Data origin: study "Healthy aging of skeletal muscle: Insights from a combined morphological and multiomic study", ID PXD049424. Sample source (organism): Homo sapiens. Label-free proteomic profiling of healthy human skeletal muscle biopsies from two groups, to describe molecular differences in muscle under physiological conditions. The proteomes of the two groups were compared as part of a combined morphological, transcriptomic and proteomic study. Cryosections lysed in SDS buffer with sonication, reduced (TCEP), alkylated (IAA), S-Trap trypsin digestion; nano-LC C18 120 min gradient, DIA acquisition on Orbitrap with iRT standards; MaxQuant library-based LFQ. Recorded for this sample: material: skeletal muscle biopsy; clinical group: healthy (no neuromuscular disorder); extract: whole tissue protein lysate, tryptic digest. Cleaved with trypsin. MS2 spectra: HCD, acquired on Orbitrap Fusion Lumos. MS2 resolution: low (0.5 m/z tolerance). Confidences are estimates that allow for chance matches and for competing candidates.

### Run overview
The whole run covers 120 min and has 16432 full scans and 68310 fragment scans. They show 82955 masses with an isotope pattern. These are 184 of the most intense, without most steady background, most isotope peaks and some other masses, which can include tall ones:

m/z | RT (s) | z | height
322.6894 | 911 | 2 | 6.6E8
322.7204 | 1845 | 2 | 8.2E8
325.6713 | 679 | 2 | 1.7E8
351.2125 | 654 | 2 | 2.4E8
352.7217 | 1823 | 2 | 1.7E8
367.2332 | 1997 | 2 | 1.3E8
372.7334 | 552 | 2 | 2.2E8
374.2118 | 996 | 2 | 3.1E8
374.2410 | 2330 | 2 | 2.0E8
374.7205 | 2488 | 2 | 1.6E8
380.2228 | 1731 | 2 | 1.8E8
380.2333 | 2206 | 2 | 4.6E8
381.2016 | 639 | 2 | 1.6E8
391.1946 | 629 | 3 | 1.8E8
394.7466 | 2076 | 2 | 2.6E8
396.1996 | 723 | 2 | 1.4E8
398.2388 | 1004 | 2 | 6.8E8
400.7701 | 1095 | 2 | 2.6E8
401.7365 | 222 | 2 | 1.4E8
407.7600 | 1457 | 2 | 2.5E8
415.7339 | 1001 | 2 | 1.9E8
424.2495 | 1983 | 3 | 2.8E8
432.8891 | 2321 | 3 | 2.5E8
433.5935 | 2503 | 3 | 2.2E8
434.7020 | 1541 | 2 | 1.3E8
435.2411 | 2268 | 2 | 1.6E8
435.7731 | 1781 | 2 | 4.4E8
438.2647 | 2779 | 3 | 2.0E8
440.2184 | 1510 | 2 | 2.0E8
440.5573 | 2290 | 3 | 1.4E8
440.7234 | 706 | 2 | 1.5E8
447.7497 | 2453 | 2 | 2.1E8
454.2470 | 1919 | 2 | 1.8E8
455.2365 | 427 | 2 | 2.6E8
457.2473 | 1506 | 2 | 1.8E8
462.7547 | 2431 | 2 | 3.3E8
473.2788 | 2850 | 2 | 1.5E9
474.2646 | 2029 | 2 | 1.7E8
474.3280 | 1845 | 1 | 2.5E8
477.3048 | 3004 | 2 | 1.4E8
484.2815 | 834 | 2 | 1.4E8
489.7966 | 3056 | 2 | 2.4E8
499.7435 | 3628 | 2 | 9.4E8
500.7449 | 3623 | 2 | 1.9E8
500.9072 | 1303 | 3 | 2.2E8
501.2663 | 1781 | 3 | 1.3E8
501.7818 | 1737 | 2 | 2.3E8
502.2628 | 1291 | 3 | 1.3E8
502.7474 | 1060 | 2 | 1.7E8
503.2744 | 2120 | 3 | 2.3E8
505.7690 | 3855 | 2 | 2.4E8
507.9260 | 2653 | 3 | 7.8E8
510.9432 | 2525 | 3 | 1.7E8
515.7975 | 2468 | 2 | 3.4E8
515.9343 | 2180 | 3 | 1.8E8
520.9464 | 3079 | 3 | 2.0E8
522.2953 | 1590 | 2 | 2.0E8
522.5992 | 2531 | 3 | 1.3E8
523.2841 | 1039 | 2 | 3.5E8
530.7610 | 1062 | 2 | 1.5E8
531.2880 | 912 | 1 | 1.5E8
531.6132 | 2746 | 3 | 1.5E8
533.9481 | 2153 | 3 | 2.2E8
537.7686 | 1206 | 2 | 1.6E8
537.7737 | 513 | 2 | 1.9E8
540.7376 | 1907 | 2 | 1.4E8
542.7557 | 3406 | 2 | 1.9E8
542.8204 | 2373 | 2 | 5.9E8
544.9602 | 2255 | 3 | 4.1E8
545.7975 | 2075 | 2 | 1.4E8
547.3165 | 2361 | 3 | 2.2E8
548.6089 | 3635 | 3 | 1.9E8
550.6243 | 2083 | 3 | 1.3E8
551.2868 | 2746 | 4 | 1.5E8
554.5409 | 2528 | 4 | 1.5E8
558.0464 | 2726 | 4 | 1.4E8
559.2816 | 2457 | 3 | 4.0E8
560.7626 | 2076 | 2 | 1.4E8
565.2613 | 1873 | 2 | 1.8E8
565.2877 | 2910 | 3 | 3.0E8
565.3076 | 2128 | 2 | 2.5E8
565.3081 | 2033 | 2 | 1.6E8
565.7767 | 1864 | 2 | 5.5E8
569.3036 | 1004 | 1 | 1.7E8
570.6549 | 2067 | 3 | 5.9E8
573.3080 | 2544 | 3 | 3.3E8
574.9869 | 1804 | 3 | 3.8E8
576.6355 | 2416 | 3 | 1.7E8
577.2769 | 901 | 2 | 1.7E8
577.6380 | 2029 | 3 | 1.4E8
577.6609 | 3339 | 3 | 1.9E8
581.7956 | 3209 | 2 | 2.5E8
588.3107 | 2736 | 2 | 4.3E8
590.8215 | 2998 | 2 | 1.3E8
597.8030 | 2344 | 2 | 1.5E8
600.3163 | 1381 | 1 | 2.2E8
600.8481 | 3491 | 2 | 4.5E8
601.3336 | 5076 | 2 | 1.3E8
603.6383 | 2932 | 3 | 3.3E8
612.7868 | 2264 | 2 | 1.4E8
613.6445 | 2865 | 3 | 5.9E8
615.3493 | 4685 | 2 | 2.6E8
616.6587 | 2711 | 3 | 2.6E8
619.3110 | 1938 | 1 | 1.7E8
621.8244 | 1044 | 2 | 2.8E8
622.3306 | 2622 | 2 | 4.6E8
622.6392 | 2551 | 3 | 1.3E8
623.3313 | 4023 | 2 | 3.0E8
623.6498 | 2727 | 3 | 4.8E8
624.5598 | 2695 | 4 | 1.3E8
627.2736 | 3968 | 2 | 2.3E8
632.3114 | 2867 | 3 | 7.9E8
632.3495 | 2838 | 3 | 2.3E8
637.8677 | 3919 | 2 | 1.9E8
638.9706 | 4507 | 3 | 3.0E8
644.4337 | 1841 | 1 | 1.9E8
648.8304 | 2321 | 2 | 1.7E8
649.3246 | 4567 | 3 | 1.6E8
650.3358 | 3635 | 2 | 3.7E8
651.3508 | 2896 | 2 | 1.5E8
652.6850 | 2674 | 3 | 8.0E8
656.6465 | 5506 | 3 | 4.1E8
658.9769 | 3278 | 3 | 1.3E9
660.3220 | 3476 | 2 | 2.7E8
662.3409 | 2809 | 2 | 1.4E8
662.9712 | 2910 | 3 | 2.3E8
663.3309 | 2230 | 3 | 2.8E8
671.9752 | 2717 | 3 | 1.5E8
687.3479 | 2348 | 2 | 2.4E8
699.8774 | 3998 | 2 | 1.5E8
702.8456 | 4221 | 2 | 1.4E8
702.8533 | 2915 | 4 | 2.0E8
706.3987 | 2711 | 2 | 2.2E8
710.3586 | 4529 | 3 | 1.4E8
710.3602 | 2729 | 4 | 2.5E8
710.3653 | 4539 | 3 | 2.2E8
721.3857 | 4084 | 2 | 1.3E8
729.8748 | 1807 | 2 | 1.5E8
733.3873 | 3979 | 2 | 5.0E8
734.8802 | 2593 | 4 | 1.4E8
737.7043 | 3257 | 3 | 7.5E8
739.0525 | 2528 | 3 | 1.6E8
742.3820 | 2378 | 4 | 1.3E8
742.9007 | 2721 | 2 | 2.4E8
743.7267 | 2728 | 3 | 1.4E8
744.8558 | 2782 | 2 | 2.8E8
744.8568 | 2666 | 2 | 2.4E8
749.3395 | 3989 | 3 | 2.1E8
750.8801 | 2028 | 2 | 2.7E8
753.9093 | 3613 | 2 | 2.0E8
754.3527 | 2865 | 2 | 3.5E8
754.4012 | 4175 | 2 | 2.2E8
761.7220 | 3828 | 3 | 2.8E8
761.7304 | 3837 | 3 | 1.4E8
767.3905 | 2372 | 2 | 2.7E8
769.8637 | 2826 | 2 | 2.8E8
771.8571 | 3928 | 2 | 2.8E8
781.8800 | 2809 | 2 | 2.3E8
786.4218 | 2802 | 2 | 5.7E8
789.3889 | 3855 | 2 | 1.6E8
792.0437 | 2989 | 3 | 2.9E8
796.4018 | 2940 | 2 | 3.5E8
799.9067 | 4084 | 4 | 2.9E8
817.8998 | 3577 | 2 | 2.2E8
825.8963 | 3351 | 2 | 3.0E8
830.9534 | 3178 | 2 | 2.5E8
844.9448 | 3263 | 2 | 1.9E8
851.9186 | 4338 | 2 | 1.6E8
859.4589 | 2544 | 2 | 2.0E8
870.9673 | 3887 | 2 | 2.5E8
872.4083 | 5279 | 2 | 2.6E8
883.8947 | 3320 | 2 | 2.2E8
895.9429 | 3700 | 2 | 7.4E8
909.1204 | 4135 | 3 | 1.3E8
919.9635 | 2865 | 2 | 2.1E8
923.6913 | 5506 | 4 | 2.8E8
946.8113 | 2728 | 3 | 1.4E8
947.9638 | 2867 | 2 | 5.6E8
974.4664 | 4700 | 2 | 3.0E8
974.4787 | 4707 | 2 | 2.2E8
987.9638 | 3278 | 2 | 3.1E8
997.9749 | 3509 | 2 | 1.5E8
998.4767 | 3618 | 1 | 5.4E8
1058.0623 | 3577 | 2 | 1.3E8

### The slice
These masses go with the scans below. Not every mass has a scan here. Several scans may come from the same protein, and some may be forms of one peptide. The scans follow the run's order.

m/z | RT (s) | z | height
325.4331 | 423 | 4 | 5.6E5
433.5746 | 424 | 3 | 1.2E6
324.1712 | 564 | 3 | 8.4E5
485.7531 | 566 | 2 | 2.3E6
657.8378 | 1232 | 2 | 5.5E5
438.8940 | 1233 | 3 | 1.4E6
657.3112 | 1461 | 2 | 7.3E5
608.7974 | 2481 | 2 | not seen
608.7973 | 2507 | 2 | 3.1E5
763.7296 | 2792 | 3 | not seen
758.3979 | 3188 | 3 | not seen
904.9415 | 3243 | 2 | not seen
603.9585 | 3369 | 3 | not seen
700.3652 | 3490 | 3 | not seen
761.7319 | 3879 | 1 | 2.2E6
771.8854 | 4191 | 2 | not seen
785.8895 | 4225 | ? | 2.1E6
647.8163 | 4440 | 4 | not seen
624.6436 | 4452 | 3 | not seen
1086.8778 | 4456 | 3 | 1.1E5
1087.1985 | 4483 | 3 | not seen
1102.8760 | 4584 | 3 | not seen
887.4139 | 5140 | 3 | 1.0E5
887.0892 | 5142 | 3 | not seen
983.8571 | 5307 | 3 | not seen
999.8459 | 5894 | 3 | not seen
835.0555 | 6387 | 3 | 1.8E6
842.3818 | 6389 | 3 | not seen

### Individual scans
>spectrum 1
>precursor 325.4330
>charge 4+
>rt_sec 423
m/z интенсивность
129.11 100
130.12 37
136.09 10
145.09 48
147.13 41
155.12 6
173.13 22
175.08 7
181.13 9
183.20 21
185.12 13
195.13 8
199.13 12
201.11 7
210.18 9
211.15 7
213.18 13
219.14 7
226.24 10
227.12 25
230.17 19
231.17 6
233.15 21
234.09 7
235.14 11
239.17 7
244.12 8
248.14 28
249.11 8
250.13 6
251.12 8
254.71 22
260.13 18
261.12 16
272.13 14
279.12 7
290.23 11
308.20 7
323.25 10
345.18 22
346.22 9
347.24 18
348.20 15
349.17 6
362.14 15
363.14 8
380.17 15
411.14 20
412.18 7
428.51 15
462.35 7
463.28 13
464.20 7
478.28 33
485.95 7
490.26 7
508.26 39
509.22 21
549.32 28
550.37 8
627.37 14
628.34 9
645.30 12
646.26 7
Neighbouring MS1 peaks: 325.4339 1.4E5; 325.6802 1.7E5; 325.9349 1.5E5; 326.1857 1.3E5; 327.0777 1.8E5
Ions assigned:
ion	m/z
y1	147.13
y2	248.14
y3	411.14
y4	508.26
y5	645.30
y5²⁺	323.25
y7²⁺	428.51
y8²⁺	485.95
b2	201.11
y1-H2O	129.11
y2-H2O	230.17
y4-H2O	490.26
a2	173.13
immonium Y	136.09
y3+i	412.18
Interpretation: VTKDPIHPYTK, probability 99%

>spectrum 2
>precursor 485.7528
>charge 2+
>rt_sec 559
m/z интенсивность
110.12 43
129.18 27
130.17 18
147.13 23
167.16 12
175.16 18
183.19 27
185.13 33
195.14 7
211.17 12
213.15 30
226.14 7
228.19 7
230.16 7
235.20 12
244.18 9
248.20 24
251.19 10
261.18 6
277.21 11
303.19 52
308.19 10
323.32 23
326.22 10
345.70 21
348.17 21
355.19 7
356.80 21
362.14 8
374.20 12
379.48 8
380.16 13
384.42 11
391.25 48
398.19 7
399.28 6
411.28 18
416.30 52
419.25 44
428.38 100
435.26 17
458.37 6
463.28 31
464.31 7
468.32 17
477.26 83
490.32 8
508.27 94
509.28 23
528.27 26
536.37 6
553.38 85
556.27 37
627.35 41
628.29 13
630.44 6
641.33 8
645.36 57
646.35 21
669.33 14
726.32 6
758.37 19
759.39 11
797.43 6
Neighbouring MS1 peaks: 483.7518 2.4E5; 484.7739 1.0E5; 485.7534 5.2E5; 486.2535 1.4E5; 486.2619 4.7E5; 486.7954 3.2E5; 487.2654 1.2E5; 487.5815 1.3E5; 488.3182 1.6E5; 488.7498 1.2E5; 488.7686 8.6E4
Against scan 1, the neutral mass is about 328.21 Da lighter. The peaks in common include that scan's y1, y2, y3, y4, y5, y5²⁺ and y7²⁺.
Ions assigned:
ion	m/z
y1	147.13
y2	248.20
y3	411.28
y4	508.27
y5	645.36
y5²⁺	323.32
y6	758.37
y7²⁺	428.38
b2	213.15
b3	326.22
b4	463.28
y1-H2O	129.18
y2-H2O	230.16
y4-H2O	490.32
b2-H2O	195.14
b3-H2O	308.19
a2	185.13
a4	435.26
immonium H	110.12
b4+i	464.31
y4+i	509.28
y5+i	646.35
y6+i	759.39
Interpretation: DPIHPYTK, probability 99%

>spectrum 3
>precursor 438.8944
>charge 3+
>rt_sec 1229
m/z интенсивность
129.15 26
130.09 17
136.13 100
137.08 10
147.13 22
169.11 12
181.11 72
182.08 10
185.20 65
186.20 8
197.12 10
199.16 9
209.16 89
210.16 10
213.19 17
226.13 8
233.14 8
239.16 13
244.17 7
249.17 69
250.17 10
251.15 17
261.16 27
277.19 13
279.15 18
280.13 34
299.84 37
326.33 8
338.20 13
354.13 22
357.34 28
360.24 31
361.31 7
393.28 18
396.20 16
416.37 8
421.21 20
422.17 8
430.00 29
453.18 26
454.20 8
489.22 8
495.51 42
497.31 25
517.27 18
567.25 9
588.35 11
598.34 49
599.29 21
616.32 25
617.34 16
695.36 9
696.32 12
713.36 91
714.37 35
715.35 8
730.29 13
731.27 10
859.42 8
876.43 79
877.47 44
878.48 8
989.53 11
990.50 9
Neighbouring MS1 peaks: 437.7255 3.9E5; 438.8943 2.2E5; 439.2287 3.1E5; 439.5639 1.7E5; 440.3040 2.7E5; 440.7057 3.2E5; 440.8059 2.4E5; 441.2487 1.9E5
Ions assigned:
ion	m/z
y1	147.13
y2	261.16
y3	360.24
y3²⁺	181.11
y4	497.31
y4²⁺	249.17
y5	598.34
y5²⁺	299.84
y6	713.36
y6²⁺	357.34
y7	876.43
y8	989.53
y8²⁺	495.51
y10³⁺	396.20
b3	326.33
y1-H2O	129.15
y2-NH3	244.17
y6-H2O	695.36
y6-NH3	696.32
y7-NH3	859.42
b2-H2O	209.16
b4-H2O	421.21
a2	199.16
immonium Y	136.13
y3+i	361.31
y5+i	599.29
y6+i	714.37
y7+i	877.47
Interpretation: EPVLYDTHVNK, probability 99%

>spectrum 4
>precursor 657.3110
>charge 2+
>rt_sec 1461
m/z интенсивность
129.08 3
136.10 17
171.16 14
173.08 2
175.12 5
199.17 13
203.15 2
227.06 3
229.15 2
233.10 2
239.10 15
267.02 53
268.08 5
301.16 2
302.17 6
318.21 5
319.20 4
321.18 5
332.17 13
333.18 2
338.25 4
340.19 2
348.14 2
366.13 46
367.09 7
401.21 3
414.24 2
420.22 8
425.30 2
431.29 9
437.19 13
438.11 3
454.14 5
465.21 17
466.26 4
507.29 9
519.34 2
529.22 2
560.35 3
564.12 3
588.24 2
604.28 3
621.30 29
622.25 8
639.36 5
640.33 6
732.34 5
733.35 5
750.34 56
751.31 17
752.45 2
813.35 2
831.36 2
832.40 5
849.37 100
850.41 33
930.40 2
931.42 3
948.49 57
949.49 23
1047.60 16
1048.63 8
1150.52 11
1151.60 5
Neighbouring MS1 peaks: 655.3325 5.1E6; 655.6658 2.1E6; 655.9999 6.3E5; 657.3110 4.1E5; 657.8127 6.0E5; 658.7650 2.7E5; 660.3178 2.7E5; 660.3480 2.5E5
Ions assigned:
ion	m/z
y1	175.12
y3	319.20
y4	420.22
y5	507.29
y6	621.30
y7	750.34
y8	849.37
y8²⁺	425.30
y9	948.49
y10	1047.60
y11	1150.52
b2	267.02
b3	366.13
b4	465.21
y3-H2O	301.16
y6-NH3	604.28
y7-H2O	732.34
y7-NH3	733.35
y8-H2O	831.36
y8-NH3	832.40
y9-H2O	930.40
y9-NH3	931.42
b3-H2O	348.14
a2	239.10
a3	338.25
a4	437.19
b3+i	367.09
b4+i	466.26
y6+i	622.25
y7+i	751.31
y8+i	850.41
y9+i	949.49
y10+i	1048.63
y11+i	1151.60
Interpretation: YCVVVENSTGSR, probability 90%

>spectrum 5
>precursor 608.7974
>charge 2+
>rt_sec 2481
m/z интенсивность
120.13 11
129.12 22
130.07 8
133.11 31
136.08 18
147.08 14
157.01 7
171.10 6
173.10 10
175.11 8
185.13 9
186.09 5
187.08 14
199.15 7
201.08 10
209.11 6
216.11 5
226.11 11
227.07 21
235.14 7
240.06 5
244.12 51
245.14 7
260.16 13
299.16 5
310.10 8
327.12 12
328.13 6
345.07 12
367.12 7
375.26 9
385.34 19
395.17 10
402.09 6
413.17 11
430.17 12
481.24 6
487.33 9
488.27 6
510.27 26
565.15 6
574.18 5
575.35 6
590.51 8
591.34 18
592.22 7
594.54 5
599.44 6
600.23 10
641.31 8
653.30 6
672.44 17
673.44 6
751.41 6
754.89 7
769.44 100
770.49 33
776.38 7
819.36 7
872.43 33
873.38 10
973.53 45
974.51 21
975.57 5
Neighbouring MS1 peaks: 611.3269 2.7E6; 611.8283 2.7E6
Ions assigned:
ion	m/z
y1	147.08
y2	260.16
y3	375.26
y4	488.27
y5	575.35
y6	672.44
y7	769.44
y7²⁺	385.34
y8	872.43
y9	973.53
y9²⁺	487.33
b2	244.12
b3	345.07
y1-H2O	129.12
y7-H2O	751.41
b2-H2O	226.11
b2-NH3	227.07
b3-H2O	327.12
b4-H2O	430.17
a2	216.11
y6+i	673.44
y7+i	770.49
y8+i	873.38
y9+i	974.51
Interpretation: DQTCPPSIDLK, probability 90%

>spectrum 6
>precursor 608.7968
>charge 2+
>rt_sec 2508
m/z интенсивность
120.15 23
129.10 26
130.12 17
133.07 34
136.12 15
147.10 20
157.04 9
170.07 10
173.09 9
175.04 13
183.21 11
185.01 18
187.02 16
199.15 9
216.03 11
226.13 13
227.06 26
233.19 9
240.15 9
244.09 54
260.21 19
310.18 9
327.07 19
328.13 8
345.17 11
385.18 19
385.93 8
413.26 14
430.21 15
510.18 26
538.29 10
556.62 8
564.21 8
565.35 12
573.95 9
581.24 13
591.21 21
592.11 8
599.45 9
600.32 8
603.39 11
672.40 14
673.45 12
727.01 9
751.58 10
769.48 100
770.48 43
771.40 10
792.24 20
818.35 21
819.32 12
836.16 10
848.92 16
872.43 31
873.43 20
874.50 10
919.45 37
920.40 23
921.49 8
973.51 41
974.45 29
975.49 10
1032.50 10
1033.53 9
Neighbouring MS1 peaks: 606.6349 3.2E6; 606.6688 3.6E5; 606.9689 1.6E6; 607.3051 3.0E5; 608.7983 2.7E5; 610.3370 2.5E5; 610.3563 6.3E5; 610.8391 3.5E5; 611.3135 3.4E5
The same precursor as scan 5 and at about the same time. Shared peaks include scan 5's b2, b3, y1, y2, y6, y7, y8 and y9.
Ions assigned:
ion	m/z
y1	147.10
y2	260.21
y6	672.40
y7	769.48
y8	872.43
y9	973.51
b2	244.09
b3	345.17
y1-H2O	129.10
b2-H2O	226.13
b2-NH3	227.06
b3-H2O	327.07
b4-H2O	430.21
a2	216.03
y7+i	770.48
y8+i	873.43
y9+i	974.45
Interpretation: DQTCPPSIDLK, probability 90%

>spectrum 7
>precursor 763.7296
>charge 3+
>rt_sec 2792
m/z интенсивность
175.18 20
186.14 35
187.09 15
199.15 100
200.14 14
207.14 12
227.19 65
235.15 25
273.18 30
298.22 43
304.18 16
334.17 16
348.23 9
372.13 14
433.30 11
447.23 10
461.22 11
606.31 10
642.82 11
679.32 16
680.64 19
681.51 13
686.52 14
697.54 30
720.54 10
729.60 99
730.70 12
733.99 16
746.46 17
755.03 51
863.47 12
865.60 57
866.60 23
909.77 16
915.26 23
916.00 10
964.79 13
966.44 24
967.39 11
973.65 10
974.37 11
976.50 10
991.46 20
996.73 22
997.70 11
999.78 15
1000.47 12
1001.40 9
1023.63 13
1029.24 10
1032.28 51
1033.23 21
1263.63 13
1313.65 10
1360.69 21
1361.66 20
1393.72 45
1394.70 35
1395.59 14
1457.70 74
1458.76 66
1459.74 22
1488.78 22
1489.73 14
Ions assigned:
ion	m/z
y1	175.18
y2	304.18
y5	679.32
y7	966.44
y10	1263.63
y11	1360.69
y12	1457.70
y12²⁺	729.60
y15²⁺	865.60
y16²⁺	915.26
y17²⁺	996.73
y18²⁺	1032.28
b2	227.19
b3	298.22
b4	461.22
b16²⁺	863.47
a2	199.15
a4 or y6²⁺	433.30
y7+i	967.39
y11+i	1361.66
y12+i	1458.76
Interpretation: IIAYVSGKPPPTVTWNM(+15.99)NER, probability 99%

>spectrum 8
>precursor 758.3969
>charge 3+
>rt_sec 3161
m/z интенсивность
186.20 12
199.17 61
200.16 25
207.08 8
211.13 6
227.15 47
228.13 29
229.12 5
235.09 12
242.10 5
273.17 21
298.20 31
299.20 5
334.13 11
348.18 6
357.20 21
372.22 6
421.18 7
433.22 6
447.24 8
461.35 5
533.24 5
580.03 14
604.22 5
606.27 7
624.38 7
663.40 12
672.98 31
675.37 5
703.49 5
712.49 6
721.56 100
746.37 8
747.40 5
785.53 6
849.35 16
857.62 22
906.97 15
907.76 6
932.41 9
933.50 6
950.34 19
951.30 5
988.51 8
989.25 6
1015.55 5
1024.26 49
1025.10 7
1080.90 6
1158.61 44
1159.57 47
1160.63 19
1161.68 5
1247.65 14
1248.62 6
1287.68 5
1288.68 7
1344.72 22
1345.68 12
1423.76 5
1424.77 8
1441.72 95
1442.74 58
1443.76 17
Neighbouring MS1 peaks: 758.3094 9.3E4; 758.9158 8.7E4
Compared with scan 7, the neutral mass is about 16.00 Da lighter. Shared peaks include scan 7's b2, b3 and b4. Shifted by that mass: scan 7's y5 to 663.40, y7 to 950.34, y10 to 1247.65, y11 to 1344.72, y12 to 1441.72.
Ions assigned:
ion	m/z
y5	663.40
y6	849.35
y7	950.34
y10	1247.65
y10²⁺	624.38
y11	1344.72
y11²⁺	672.98
y12	1441.72
y12²⁺	721.56
y13²⁺	785.53
y15²⁺	857.62
y16²⁺	906.97
y17²⁺	988.51
y18²⁺	1024.26
b2	227.15
b3	298.20
b4	461.35
b14	1424.77
y7-H2O	932.41
y12-H2O	1423.76
y12-H2O²⁺	712.49
a2	199.17
y7-H2O+i	933.50
y7+i	951.30
y10+i	1248.62
y11+i	1345.68
y12+i	1442.74
Interpretation: IIAYVSGKPPPTVTWNMNER, probability 99%

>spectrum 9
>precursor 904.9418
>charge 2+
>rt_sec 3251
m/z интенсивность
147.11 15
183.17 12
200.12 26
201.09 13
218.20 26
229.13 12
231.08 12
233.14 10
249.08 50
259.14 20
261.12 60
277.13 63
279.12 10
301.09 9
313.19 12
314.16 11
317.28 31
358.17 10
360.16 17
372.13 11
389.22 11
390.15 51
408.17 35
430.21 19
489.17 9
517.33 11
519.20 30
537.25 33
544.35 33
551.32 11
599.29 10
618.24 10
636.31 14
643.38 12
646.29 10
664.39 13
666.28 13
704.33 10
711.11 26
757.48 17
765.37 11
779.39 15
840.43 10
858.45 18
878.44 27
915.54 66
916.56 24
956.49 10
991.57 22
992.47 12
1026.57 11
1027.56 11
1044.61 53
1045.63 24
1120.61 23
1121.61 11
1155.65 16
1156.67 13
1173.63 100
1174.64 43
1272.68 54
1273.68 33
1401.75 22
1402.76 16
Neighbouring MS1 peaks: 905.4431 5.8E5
Ions assigned:
ion	m/z
y1	147.11
y2	218.20
y3	317.28
y5	544.35
y6	643.38
y7	757.48
y8	858.45
y9	915.54
y10	1044.61
y11	1173.63
y12	1272.68
y13	1401.75
b2	277.13
b3	408.17
b4	537.25
b5	636.31
b6	765.37
y2-H2O	200.12
y10-H2O	1026.57
y10-NH3	1027.56
y11-H2O	1155.65
b2-H2O	259.14
b3-H2O	390.15
b4-H2O	519.20
b5-H2O	618.24
a2	249.08
y4 or y8²⁺	430.21
y15²⁺ or y8-H2O	840.43
y9+i	916.56
y10+i	1045.63
y11-H2O+i	1156.67
y11+i	1174.64
y12+i	1273.68
y13+i	1402.76
Interpretation: EFMEVEEGTNVNIVAK, probability 99%

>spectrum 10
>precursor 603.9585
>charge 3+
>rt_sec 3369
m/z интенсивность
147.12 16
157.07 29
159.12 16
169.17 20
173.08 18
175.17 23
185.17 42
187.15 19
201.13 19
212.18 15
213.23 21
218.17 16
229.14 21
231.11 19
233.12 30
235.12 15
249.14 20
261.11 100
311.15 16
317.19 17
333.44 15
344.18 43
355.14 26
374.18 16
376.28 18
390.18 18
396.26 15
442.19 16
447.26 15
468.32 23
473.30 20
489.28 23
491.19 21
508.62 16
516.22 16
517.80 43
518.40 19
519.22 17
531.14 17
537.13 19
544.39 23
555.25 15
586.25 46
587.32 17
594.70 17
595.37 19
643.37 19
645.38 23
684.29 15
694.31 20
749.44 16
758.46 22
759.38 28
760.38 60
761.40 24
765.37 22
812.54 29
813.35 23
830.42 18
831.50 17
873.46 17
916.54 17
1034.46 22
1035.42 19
Relative to scan 9, this peptide measures about 0.98 Da heavier. Shared peaks include scan 9's b4, b6, y1, y2, y3, y5 and y6.
Ions assigned:
ion	m/z
y1	147.12
y2	218.17
y3	317.19
y5	544.39
y6	643.37
y7	758.46
y9	916.54
b4	537.13
b6	765.37
y2-NH3	201.13
b3-H2O	390.18
b9-H2O²⁺	517.80
a2	249.14
Interpretation: EFMEVEEGTN(+0.98)VNIVAK, probability 95%

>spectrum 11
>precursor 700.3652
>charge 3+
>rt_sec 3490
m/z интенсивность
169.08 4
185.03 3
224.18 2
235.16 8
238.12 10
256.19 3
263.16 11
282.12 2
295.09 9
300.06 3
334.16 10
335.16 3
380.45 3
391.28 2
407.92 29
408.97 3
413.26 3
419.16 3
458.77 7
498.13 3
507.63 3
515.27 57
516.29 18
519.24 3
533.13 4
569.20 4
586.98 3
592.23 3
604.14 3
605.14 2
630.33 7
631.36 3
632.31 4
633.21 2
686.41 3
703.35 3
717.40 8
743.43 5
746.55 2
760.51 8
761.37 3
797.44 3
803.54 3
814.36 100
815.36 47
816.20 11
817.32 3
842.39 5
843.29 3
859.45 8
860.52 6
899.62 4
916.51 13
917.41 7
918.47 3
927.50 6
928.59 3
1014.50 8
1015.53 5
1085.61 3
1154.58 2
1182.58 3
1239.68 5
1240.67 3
Ions assigned:
ion	m/z
y5	515.27
y6	630.33
y7	717.40
y8	814.36
y8²⁺	407.92
y9	927.50
y10	1014.50
y11	1085.61
y12	1182.58
y13	1239.68
b2	263.16
b3	334.16
b6	632.31
b7	703.35
b9	859.45
b10	916.51
y8-NH3	797.44
b7-NH3	686.41
b8-NH3	743.43
b13-NH3	1154.58
a2	235.16
y5+i	516.29
y6+i	631.36
y8+i	815.36
b10+i	917.41
y9+i	928.59
y10+i	1015.53
y13+i	1240.67
Interpretation: VYAINAAGVGPASLPSDPATAR picked at isotope +1, probability 35%; else VYAIN(+0.98)AAGVGPASLPSDPATAR, probability 35%; else another sequence or form, probability 30%

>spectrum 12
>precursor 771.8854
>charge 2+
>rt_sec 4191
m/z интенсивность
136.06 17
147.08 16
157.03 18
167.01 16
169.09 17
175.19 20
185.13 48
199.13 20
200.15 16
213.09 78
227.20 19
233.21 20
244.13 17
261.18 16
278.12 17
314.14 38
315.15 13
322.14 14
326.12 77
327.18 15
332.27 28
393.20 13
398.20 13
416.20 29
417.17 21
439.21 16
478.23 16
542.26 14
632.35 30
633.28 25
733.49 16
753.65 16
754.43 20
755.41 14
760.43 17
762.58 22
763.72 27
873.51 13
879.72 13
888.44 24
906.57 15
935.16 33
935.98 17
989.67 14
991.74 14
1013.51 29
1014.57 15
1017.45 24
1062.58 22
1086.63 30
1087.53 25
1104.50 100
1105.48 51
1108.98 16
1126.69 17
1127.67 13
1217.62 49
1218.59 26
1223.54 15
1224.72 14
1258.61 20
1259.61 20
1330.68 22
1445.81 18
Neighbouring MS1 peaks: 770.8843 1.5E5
Ions assigned:
ion	m/z
y1	175.19
y2	322.14
y4	632.35
y5	760.43
y6	888.44
y7	1017.45
y8	1104.50
y9	1217.62
y10	1330.68
y11	1445.81
b2	213.09
b3	326.12
b4	439.21
y1-H2O	157.03
a2	185.13
immonium Y	136.06
y8+i	1105.48
y9+i	1218.59
Interpretation: PDLLSEQQYFFR, probability 99%

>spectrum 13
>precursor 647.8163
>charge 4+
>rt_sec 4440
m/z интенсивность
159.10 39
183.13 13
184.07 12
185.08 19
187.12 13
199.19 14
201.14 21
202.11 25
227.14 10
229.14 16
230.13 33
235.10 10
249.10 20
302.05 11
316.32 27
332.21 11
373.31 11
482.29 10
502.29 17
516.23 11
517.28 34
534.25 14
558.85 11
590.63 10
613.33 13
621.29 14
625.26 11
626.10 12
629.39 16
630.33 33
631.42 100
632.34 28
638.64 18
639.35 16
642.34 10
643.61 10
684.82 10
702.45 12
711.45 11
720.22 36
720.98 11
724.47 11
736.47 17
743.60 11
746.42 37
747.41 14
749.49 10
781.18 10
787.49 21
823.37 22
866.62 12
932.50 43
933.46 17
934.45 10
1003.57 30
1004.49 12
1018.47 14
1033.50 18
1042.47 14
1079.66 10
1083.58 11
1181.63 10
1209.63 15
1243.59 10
Ions assigned:
ion	m/z
y5	534.25
y6	631.42
y6²⁺	316.32
y7	746.42
y8	932.50
y9	1003.57
y9²⁺	502.29
y10²⁺	558.85
y13²⁺	724.47
y14²⁺	781.18
y19²⁺	1079.66
y19³⁺	720.22
b2	230.13
a2	202.11
b12²⁺ or y16³⁺	621.29
p-H2O⁴⁺	643.61
immonium W	159.10
y6+i	632.34
y7+i	747.41
y8+i	933.46
y9+i	1004.49
Interpretation: NDGGSPVTHYIVECLAWDPTGTKK, probability 90%

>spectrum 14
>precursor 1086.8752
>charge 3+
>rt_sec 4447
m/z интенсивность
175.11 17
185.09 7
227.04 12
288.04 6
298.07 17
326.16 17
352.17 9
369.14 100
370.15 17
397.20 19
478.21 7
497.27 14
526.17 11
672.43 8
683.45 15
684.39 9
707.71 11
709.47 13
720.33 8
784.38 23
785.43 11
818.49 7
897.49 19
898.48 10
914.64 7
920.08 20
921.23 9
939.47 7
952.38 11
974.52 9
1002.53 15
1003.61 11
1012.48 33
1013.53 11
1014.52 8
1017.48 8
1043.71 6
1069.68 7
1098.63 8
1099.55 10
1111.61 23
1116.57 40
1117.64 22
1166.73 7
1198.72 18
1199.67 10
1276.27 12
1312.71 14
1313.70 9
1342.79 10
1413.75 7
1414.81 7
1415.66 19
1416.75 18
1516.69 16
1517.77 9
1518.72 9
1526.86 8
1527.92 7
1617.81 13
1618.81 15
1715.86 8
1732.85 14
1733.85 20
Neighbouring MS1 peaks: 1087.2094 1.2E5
Ions assigned:
ion	m/z
y1	175.11
y3	369.14
y4	497.27
y5	683.45
y6	784.38
y7	897.49
y8	1012.48
y9	1111.61
y10	1198.72
y11	1312.71
y12	1415.66
y13	1516.69
y14	1617.81
y15	1732.85
b3	326.16
b4	397.20
b7	709.47
b10	1002.53
b11	1116.57
b13	1342.79
b14	1413.75
b14²⁺	707.71
b15	1526.86
y3-NH3	352.17
y15-NH3	1715.86
y16-H2O²⁺	914.64
b11-H2O	1098.63
b11-NH3	1099.55
a3	298.07
y3+i	370.15
y5+i	684.39
y6+i	785.43
y7+i	898.48
b10+i	1003.61
y8+i	1013.53
b11+i	1117.64
y10+i	1199.67
y11+i	1313.70
b14+i	1414.81
y12+i	1416.75
y13+i	1517.77
b15+i	1527.92
y14+i	1618.81
Interpretation: DPIAKPSPPVNPEAIDTTCNSVDLTWQPPR, probability 90%

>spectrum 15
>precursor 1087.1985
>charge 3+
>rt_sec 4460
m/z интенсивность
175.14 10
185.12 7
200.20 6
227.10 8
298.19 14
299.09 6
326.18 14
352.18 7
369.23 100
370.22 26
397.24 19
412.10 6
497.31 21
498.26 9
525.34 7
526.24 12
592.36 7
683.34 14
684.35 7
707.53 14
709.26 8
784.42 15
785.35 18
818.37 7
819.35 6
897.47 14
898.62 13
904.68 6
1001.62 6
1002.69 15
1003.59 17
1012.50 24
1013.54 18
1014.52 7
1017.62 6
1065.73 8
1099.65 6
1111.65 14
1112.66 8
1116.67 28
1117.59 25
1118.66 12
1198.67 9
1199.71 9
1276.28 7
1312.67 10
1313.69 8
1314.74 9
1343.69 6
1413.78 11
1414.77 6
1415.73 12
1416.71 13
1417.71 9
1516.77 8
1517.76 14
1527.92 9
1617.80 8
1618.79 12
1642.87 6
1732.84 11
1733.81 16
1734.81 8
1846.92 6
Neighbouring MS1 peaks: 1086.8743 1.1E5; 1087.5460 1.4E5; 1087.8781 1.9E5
Compared with scan 14, the neutral mass is about 0.97 Da heavier. Recurring here: scan 14's y8, y9, y10, y11, y12, y13, y14 and y15.
Ions assigned:
ion	m/z
y1	175.14
y3	369.23
y4	497.31
y5	683.34
y6	784.42
y7	897.47
y8	1012.50
y9	1111.65
y10	1198.67
y11	1312.67
y12	1415.73
y13	1516.77
y14	1617.80
y15	1732.84
y23²⁺	1276.28
b3	326.18
b4	397.24
b5	525.34
b7	709.26
b10	1002.69
b13	1343.69
b14	1414.77
b15	1527.92
b16	1642.87
y3-NH3	352.18
b11-H2O	1099.65
a3	298.19
y3+i	370.22
y4+i	498.26
y5+i	684.35
y8+i	1013.54
y9+i	1112.66
y11+i	1313.69
y12+i	1416.71
Interpretation: DPIAKPSPPVN[+0.9840]PEAIDTTCNSVDLTWQPPR, probability 75%; else another sequence or form, probability 25%

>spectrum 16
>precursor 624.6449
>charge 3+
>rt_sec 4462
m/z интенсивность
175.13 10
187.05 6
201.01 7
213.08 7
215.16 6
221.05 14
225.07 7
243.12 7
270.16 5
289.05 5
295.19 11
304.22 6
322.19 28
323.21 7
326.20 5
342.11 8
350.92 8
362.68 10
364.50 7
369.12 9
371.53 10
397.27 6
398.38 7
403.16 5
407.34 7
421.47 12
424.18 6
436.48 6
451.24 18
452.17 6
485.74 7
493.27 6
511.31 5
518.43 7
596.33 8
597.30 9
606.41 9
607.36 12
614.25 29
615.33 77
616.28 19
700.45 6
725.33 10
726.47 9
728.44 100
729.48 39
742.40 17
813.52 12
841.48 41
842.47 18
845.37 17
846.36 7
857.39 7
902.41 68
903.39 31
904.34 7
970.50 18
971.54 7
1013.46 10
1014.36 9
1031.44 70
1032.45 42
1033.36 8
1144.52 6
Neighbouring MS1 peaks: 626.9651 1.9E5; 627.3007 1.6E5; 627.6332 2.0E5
Ions assigned:
ion	m/z
y1	175.13
y2	322.19
y3	451.24
y4	614.25
y5	742.40
y6	845.37
y7	902.41
y8	1031.44
y9	1144.52
b3	403.16
b5	615.33
b6	728.44
b7	841.48
b7²⁺	421.47
b8	970.50
b8²⁺	485.74
y4-H2O	596.33
y5-NH3	725.33
y8-H2O	1013.46
a6	700.45
b5-H2O or y4-NH3	597.30
y3+i	452.17
b5+i	616.28
b6+i	729.48
b7+i	842.47
y6+i	846.36
y7+i	903.39
b8+i	971.54
y8+i	1032.45
Interpretation: FRVPDLLEGCQYEFR, probability 90%

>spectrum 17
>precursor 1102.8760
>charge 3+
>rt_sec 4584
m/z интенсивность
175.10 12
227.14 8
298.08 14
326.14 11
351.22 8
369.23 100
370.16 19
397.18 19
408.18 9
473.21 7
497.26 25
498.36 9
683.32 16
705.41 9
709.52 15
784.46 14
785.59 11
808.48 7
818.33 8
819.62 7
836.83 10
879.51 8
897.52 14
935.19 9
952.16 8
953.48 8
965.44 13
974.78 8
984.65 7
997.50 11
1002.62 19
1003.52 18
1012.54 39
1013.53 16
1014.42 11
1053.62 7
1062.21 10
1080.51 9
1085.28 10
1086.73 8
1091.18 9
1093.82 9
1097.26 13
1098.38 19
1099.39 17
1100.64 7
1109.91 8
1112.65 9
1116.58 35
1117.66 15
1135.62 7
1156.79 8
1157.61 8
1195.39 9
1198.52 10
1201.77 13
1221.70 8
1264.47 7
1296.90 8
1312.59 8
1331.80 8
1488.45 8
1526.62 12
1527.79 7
Ions assigned:
ion	m/z
y1	175.10
y3	369.23
y4	497.26
y5	683.32
y6	784.46
y7	897.52
y8	1012.54
y10	1198.52
b3	326.14
b4	397.18
b10	1002.62
b11	1116.58
b21²⁺	1098.38
y3-H2O	351.22
y7-H2O	879.51
b10-H2O	984.65
a3	298.08
y3+i	370.16
y4+i	498.36
y8+i	1013.53
b11+i	1117.66
Interpretation: DPIAKPSPPVNPEAIDTTC[+47.9847]NSVDLTWQPPR, probability 35%; else another sequence or form, probability 65%

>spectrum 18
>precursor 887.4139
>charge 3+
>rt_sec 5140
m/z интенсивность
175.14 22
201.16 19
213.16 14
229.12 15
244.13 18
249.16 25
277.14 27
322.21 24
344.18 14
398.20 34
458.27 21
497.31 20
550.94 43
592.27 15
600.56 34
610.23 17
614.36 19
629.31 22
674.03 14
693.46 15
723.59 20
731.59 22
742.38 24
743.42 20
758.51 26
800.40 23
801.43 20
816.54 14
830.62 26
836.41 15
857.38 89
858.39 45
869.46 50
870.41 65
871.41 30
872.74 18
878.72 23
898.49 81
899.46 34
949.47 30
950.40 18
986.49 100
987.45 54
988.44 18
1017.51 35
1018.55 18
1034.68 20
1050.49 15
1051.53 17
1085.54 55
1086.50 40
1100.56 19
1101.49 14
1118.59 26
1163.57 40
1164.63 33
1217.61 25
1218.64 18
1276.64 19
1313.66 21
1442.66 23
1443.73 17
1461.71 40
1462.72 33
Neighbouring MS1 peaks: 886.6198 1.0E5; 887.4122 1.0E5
Ions assigned:
ion	m/z
y1	175.14
y2	322.21
y4	614.36
y6	800.40
y7	857.38
y8	986.49
y9	1085.54
y11	1313.66
y12	1442.66
b5	629.31
b6	742.38
b7	870.41
b8	1017.51
b9	1118.59
b10	1217.61
b11²⁺	674.03
b12	1461.71
b12²⁺	731.59
b9-H2O	1100.56
a2	244.13
y7+i	858.39
b7+i	871.41
y8+i	987.45
b8+i	1018.55
y9+i	1086.50
b9-H2O+i	1101.49
b10+i	1218.64
b12+i	1462.72
Interpretation: RDVEELQFTVEDLVEGGEYEFR picked at isotope +1, probability 80%; else another sequence or form, probability 20%

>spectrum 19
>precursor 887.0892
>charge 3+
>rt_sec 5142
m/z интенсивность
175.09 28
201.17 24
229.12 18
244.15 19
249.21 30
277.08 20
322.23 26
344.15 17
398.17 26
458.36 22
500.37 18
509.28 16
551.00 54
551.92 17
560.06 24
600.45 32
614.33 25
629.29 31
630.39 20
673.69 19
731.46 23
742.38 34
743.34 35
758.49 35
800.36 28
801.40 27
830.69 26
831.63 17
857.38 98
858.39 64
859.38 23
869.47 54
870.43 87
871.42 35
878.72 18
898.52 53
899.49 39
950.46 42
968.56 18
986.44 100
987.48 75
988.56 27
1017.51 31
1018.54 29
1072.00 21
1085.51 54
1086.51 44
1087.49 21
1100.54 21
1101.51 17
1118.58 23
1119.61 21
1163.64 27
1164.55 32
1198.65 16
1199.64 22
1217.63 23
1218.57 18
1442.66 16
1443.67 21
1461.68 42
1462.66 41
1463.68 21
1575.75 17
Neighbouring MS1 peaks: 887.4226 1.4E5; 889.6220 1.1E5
Ions assigned:
ion	m/z
y1	175.09
y2	322.23
y4	614.33
y5	743.34
y6	800.36
y7	857.38
y8	986.44
y9	1085.51
y10	1198.65
y12	1442.66
b5	629.29
b6	742.38
b7	870.43
b8	1017.51
b8²⁺	509.28
b9	1118.58
b9²⁺	560.06
b10	1217.63
b11²⁺	673.69
b12	1461.68
b12²⁺	731.46
b9-H2O	1100.54
b10-H2O	1199.64
b12-H2O	1443.67
a2	244.15
b4 or b8-H2O²⁺	500.37
y18-NH3²⁺ or y18-H2O²⁺	1072.00
y7+i	858.39
b7+i	871.42
y8+i	987.48
y9+i	1086.51
b10+i	1218.57
b12+i	1462.66
Interpretation: RDVEELQFTVEDLVEGGEYEFR, probability 99%

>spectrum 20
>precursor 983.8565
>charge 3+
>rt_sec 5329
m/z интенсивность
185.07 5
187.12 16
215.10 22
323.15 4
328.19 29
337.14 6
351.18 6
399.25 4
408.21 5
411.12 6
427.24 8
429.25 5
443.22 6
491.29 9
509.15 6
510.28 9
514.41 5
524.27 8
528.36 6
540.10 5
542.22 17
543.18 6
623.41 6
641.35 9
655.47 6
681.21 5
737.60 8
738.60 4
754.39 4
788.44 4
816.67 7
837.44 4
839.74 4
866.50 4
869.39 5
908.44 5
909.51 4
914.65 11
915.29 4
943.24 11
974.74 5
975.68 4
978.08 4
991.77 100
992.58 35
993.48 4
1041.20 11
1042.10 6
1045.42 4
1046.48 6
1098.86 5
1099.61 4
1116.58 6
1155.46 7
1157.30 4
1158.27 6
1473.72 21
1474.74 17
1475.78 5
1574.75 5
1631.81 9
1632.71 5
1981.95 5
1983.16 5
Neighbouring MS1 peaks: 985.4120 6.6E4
Ions assigned:
ion	m/z
y3	337.14
y6	681.21
y9	1045.42
y10	1116.58
y13	1473.72
y13²⁺	737.60
y14	1574.75
y15	1631.81
y17²⁺	914.65
y18²⁺	943.24
y19	1981.95
y19²⁺	991.77
y20²⁺	1041.20
b2	215.10
b3	328.19
b4	427.24
b5	542.22
b6	641.35
b7	754.39
b8	869.39
b5-H2O	524.27
a2	187.12
a4	399.25
b5+i	543.18
y13+i	1474.74
y15+i	1632.71
Interpretation: TIIVDVLDVPGPVGTPFLAHNLTNESCK, probability 90%

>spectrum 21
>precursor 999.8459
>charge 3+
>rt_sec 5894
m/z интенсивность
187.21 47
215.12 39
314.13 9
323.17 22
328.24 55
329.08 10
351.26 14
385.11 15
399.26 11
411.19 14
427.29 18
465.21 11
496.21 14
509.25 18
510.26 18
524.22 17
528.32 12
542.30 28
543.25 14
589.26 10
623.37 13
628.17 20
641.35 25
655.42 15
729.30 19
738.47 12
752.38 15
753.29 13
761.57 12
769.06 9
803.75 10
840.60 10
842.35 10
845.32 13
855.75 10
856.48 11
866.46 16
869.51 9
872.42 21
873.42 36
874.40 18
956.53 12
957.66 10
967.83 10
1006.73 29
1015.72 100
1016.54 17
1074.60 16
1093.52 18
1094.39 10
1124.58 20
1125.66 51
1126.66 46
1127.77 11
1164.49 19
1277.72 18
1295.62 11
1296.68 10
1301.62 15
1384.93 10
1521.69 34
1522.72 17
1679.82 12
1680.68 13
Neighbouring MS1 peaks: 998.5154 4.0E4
Ions assigned:
ion	m/z
y3	385.11
y5	628.17
y6	729.30
y7	842.35
y8	956.53
y9	1093.52
y10	1164.49
y13	1521.69
y13²⁺	761.57
y15	1679.82
y15²⁺	840.60
y19²⁺	1015.72
b2	215.12
b3	328.24
b4	427.29
b5	542.30
b6	641.35
b8	869.51
y4-H2O	496.21
b6-H2O	623.37
a2	187.21
a4	399.26
y11 or y24-NH3²⁺	1277.72
y9+i	1094.39
y13+i	1522.72
y15+i	1680.68
Interpretation: TIIVDVLDVPGPVGTPFLAHNLTNESC[+47.9847]K, probability 40%; else another sequence or form, probability 60%

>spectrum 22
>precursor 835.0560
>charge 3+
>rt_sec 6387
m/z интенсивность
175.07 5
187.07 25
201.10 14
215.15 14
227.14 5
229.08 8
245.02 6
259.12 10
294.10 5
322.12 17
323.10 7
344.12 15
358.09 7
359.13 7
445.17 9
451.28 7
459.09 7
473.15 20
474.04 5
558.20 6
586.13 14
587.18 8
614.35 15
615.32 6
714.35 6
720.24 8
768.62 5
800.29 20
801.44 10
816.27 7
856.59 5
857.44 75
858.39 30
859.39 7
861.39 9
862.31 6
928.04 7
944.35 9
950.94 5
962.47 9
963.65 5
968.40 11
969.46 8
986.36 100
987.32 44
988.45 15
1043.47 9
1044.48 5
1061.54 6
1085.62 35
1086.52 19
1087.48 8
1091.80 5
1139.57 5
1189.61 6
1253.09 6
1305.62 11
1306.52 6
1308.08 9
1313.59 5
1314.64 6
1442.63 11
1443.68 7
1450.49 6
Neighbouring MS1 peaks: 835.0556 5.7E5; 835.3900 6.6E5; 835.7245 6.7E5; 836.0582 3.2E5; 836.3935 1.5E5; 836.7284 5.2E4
Against scan 19, this peptide measures about 156.10 Da lighter. The peaks in common include scan 19's y1, y2, y4, y6, y7, y8, y9 and y12. Shifted by that mass: scan 19's b5 to 473.15 (b4 here), b6 to 586.13 (b5 here), b7 to 714.35 (b6 here), b8 to 861.39 (b7 here), b9 to 962.47 (b8 here).
Ions assigned:
ion	m/z
y1	175.07
y2	322.12
y3	451.28
y4	614.35
y6	800.29
y7	857.44
y8	986.36
y9	1085.62
y11	1313.59
y12	1442.63
b2	215.15
b3	344.12
b4	473.15
b5	586.13
b6	714.35
b7	861.39
b8	962.47
b9	1061.54
b11	1305.62
y8-H2O	968.40
b8-H2O	944.35
b9-H2O	1043.47
a2	187.07
a4	445.17
b4+i	474.04
y4+i	615.32
y6+i	801.44
y7+i	858.39
b7+i	862.31
b8+i	963.65
y8-H2O+i	969.46
y8+i	987.32
y9+i	1086.52
b11+i	1306.52
y12+i	1443.68
Interpretation: DVEELQFTVEDLVEGGEYEFR, probability 99%

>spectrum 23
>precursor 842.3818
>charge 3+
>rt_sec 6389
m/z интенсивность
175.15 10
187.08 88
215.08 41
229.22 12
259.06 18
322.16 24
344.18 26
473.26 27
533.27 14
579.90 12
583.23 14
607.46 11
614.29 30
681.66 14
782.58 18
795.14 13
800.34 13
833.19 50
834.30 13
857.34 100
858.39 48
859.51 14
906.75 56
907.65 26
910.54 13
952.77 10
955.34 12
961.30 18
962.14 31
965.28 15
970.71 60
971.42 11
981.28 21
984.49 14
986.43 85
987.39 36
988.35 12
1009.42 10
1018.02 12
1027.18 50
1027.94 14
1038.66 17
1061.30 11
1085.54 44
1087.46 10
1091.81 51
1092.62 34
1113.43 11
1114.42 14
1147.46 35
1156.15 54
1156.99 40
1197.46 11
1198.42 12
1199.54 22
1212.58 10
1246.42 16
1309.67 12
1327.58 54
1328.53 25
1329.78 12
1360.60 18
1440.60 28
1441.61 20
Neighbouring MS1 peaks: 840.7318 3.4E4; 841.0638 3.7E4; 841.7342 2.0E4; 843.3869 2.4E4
Against scan 22, the neutral mass is about 21.98 Da heavier. The peaks in common include scan 22's b4, y1, y2, y4, y6, y7, y8 and y9. Moved by the same mass: scan 22's b11 to 1327.58.
Ions assigned:
ion	m/z
y1	175.15
y2	322.16
y4	614.29
y6	800.34
y7	857.34
y8	986.43
y9	1085.54
y10	1198.42
y13²⁺	782.58
y14²⁺	833.19
y15²⁺	906.75
y16²⁺	970.71
y17²⁺	1027.18
y18²⁺	1091.81
y19²⁺	1156.15
b2	215.08
b3	344.18
b4	473.26
b10	1212.58
b11	1327.58
b12	1440.60
y17-H2O²⁺	1018.02
a2	187.08
y7+i	858.39
y8+i	987.39
b11+i	1328.53
b12+i	1441.61
Interpretation: DVEELQFTVEDLVEGGEYEFR plus a sodium ion in place of a proton (+21.982 Da), site not determined, probability 90%

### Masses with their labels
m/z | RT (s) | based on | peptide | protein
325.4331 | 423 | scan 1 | VTKDPIHPYTK | TTN
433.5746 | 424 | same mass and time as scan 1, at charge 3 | VTKDPIHPYTK | TTN
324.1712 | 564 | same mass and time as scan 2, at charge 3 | DPIHPYTK | TTN
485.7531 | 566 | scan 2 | DPIHPYTK | TTN
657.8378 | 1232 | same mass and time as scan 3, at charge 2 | EPVLYDTHVNK | TTN
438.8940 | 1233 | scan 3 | EPVLYDTHVNK | TTN
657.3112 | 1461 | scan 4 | YCVVVENSTGSR | TTN
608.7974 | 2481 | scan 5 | DQTCPPSIDLK | TTN
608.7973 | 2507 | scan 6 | DQTCPPSIDLK | TTN
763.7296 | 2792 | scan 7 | IIAYVSGKPPPTVTWNM(+15.99)NER | TTN
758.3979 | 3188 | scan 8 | IIAYVSGKPPPTVTWNMNER | TTN
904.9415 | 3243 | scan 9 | EFMEVEEGTNVNIVAK | TTN
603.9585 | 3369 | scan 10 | EFMEVEEGTN(+0.98)VNIVAK | TTN
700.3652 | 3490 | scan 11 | VYAINAAGVGPASLPSDPATAR picked at isotope +1 (only a guess) | TTN, if the peptide is right
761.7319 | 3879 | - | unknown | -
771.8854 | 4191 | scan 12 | PDLLSEQQYFFR | TTN
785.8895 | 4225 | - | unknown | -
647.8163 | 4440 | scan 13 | NDGGSPVTHYIVECLAWDPTGTKK | TTN
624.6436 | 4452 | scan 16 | FRVPDLLEGCQYEFR | TTN
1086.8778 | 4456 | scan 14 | DPIAKPSPPVNPEAIDTTCNSVDLTWQPPR | TTN
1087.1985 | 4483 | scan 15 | DPIAKPSPPVN[+0.9840]PEAIDTTCNSVDLTWQPPR (uncertain) | TTN, if the peptide is right
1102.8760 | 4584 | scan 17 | DPIAKPSPPVNPEAIDTTC[+47.9847]NSVDLTWQPPR (only a guess) | TTN, if the peptide is right
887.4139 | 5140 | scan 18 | RDVEELQFTVEDLVEGGEYEFR picked at isotope +1 (uncertain) | TTN, if the peptide is right
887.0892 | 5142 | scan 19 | RDVEELQFTVEDLVEGGEYEFR | TTN
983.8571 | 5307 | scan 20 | TIIVDVLDVPGPVGTPFLAHNLTNESCK | TTN
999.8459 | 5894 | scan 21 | TIIVDVLDVPGPVGTPFLAHNLTNESC[+47.9847]K (only a guess) | TTN, if the peptide is right
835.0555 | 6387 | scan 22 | DVEELQFTVEDLVEGGEYEFR | TTN
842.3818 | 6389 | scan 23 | DVEELQFTVEDLVEGGEYEFR + a sodium ion in place of a proton (+21.982 Da) (site open) | TTN

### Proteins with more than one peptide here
- Scans 1, 2, 3, 4, 5, 6, 7, 8, 9, 10, 12, 13, 14, 16, 19, 20, 22 and 23: 14 peptides of Titin (TTN, Q8WZ42). These scans cover residues 16900-16911, 16964-16987, 16996-17017, 17040-17066, 17089-17099, 17471-17490, 17534-17561, 17816-17827, 17987-18012 and 18035-18064 of its 34350 residues. Scans 11, 15, 17, 18 and 21 may belong here too.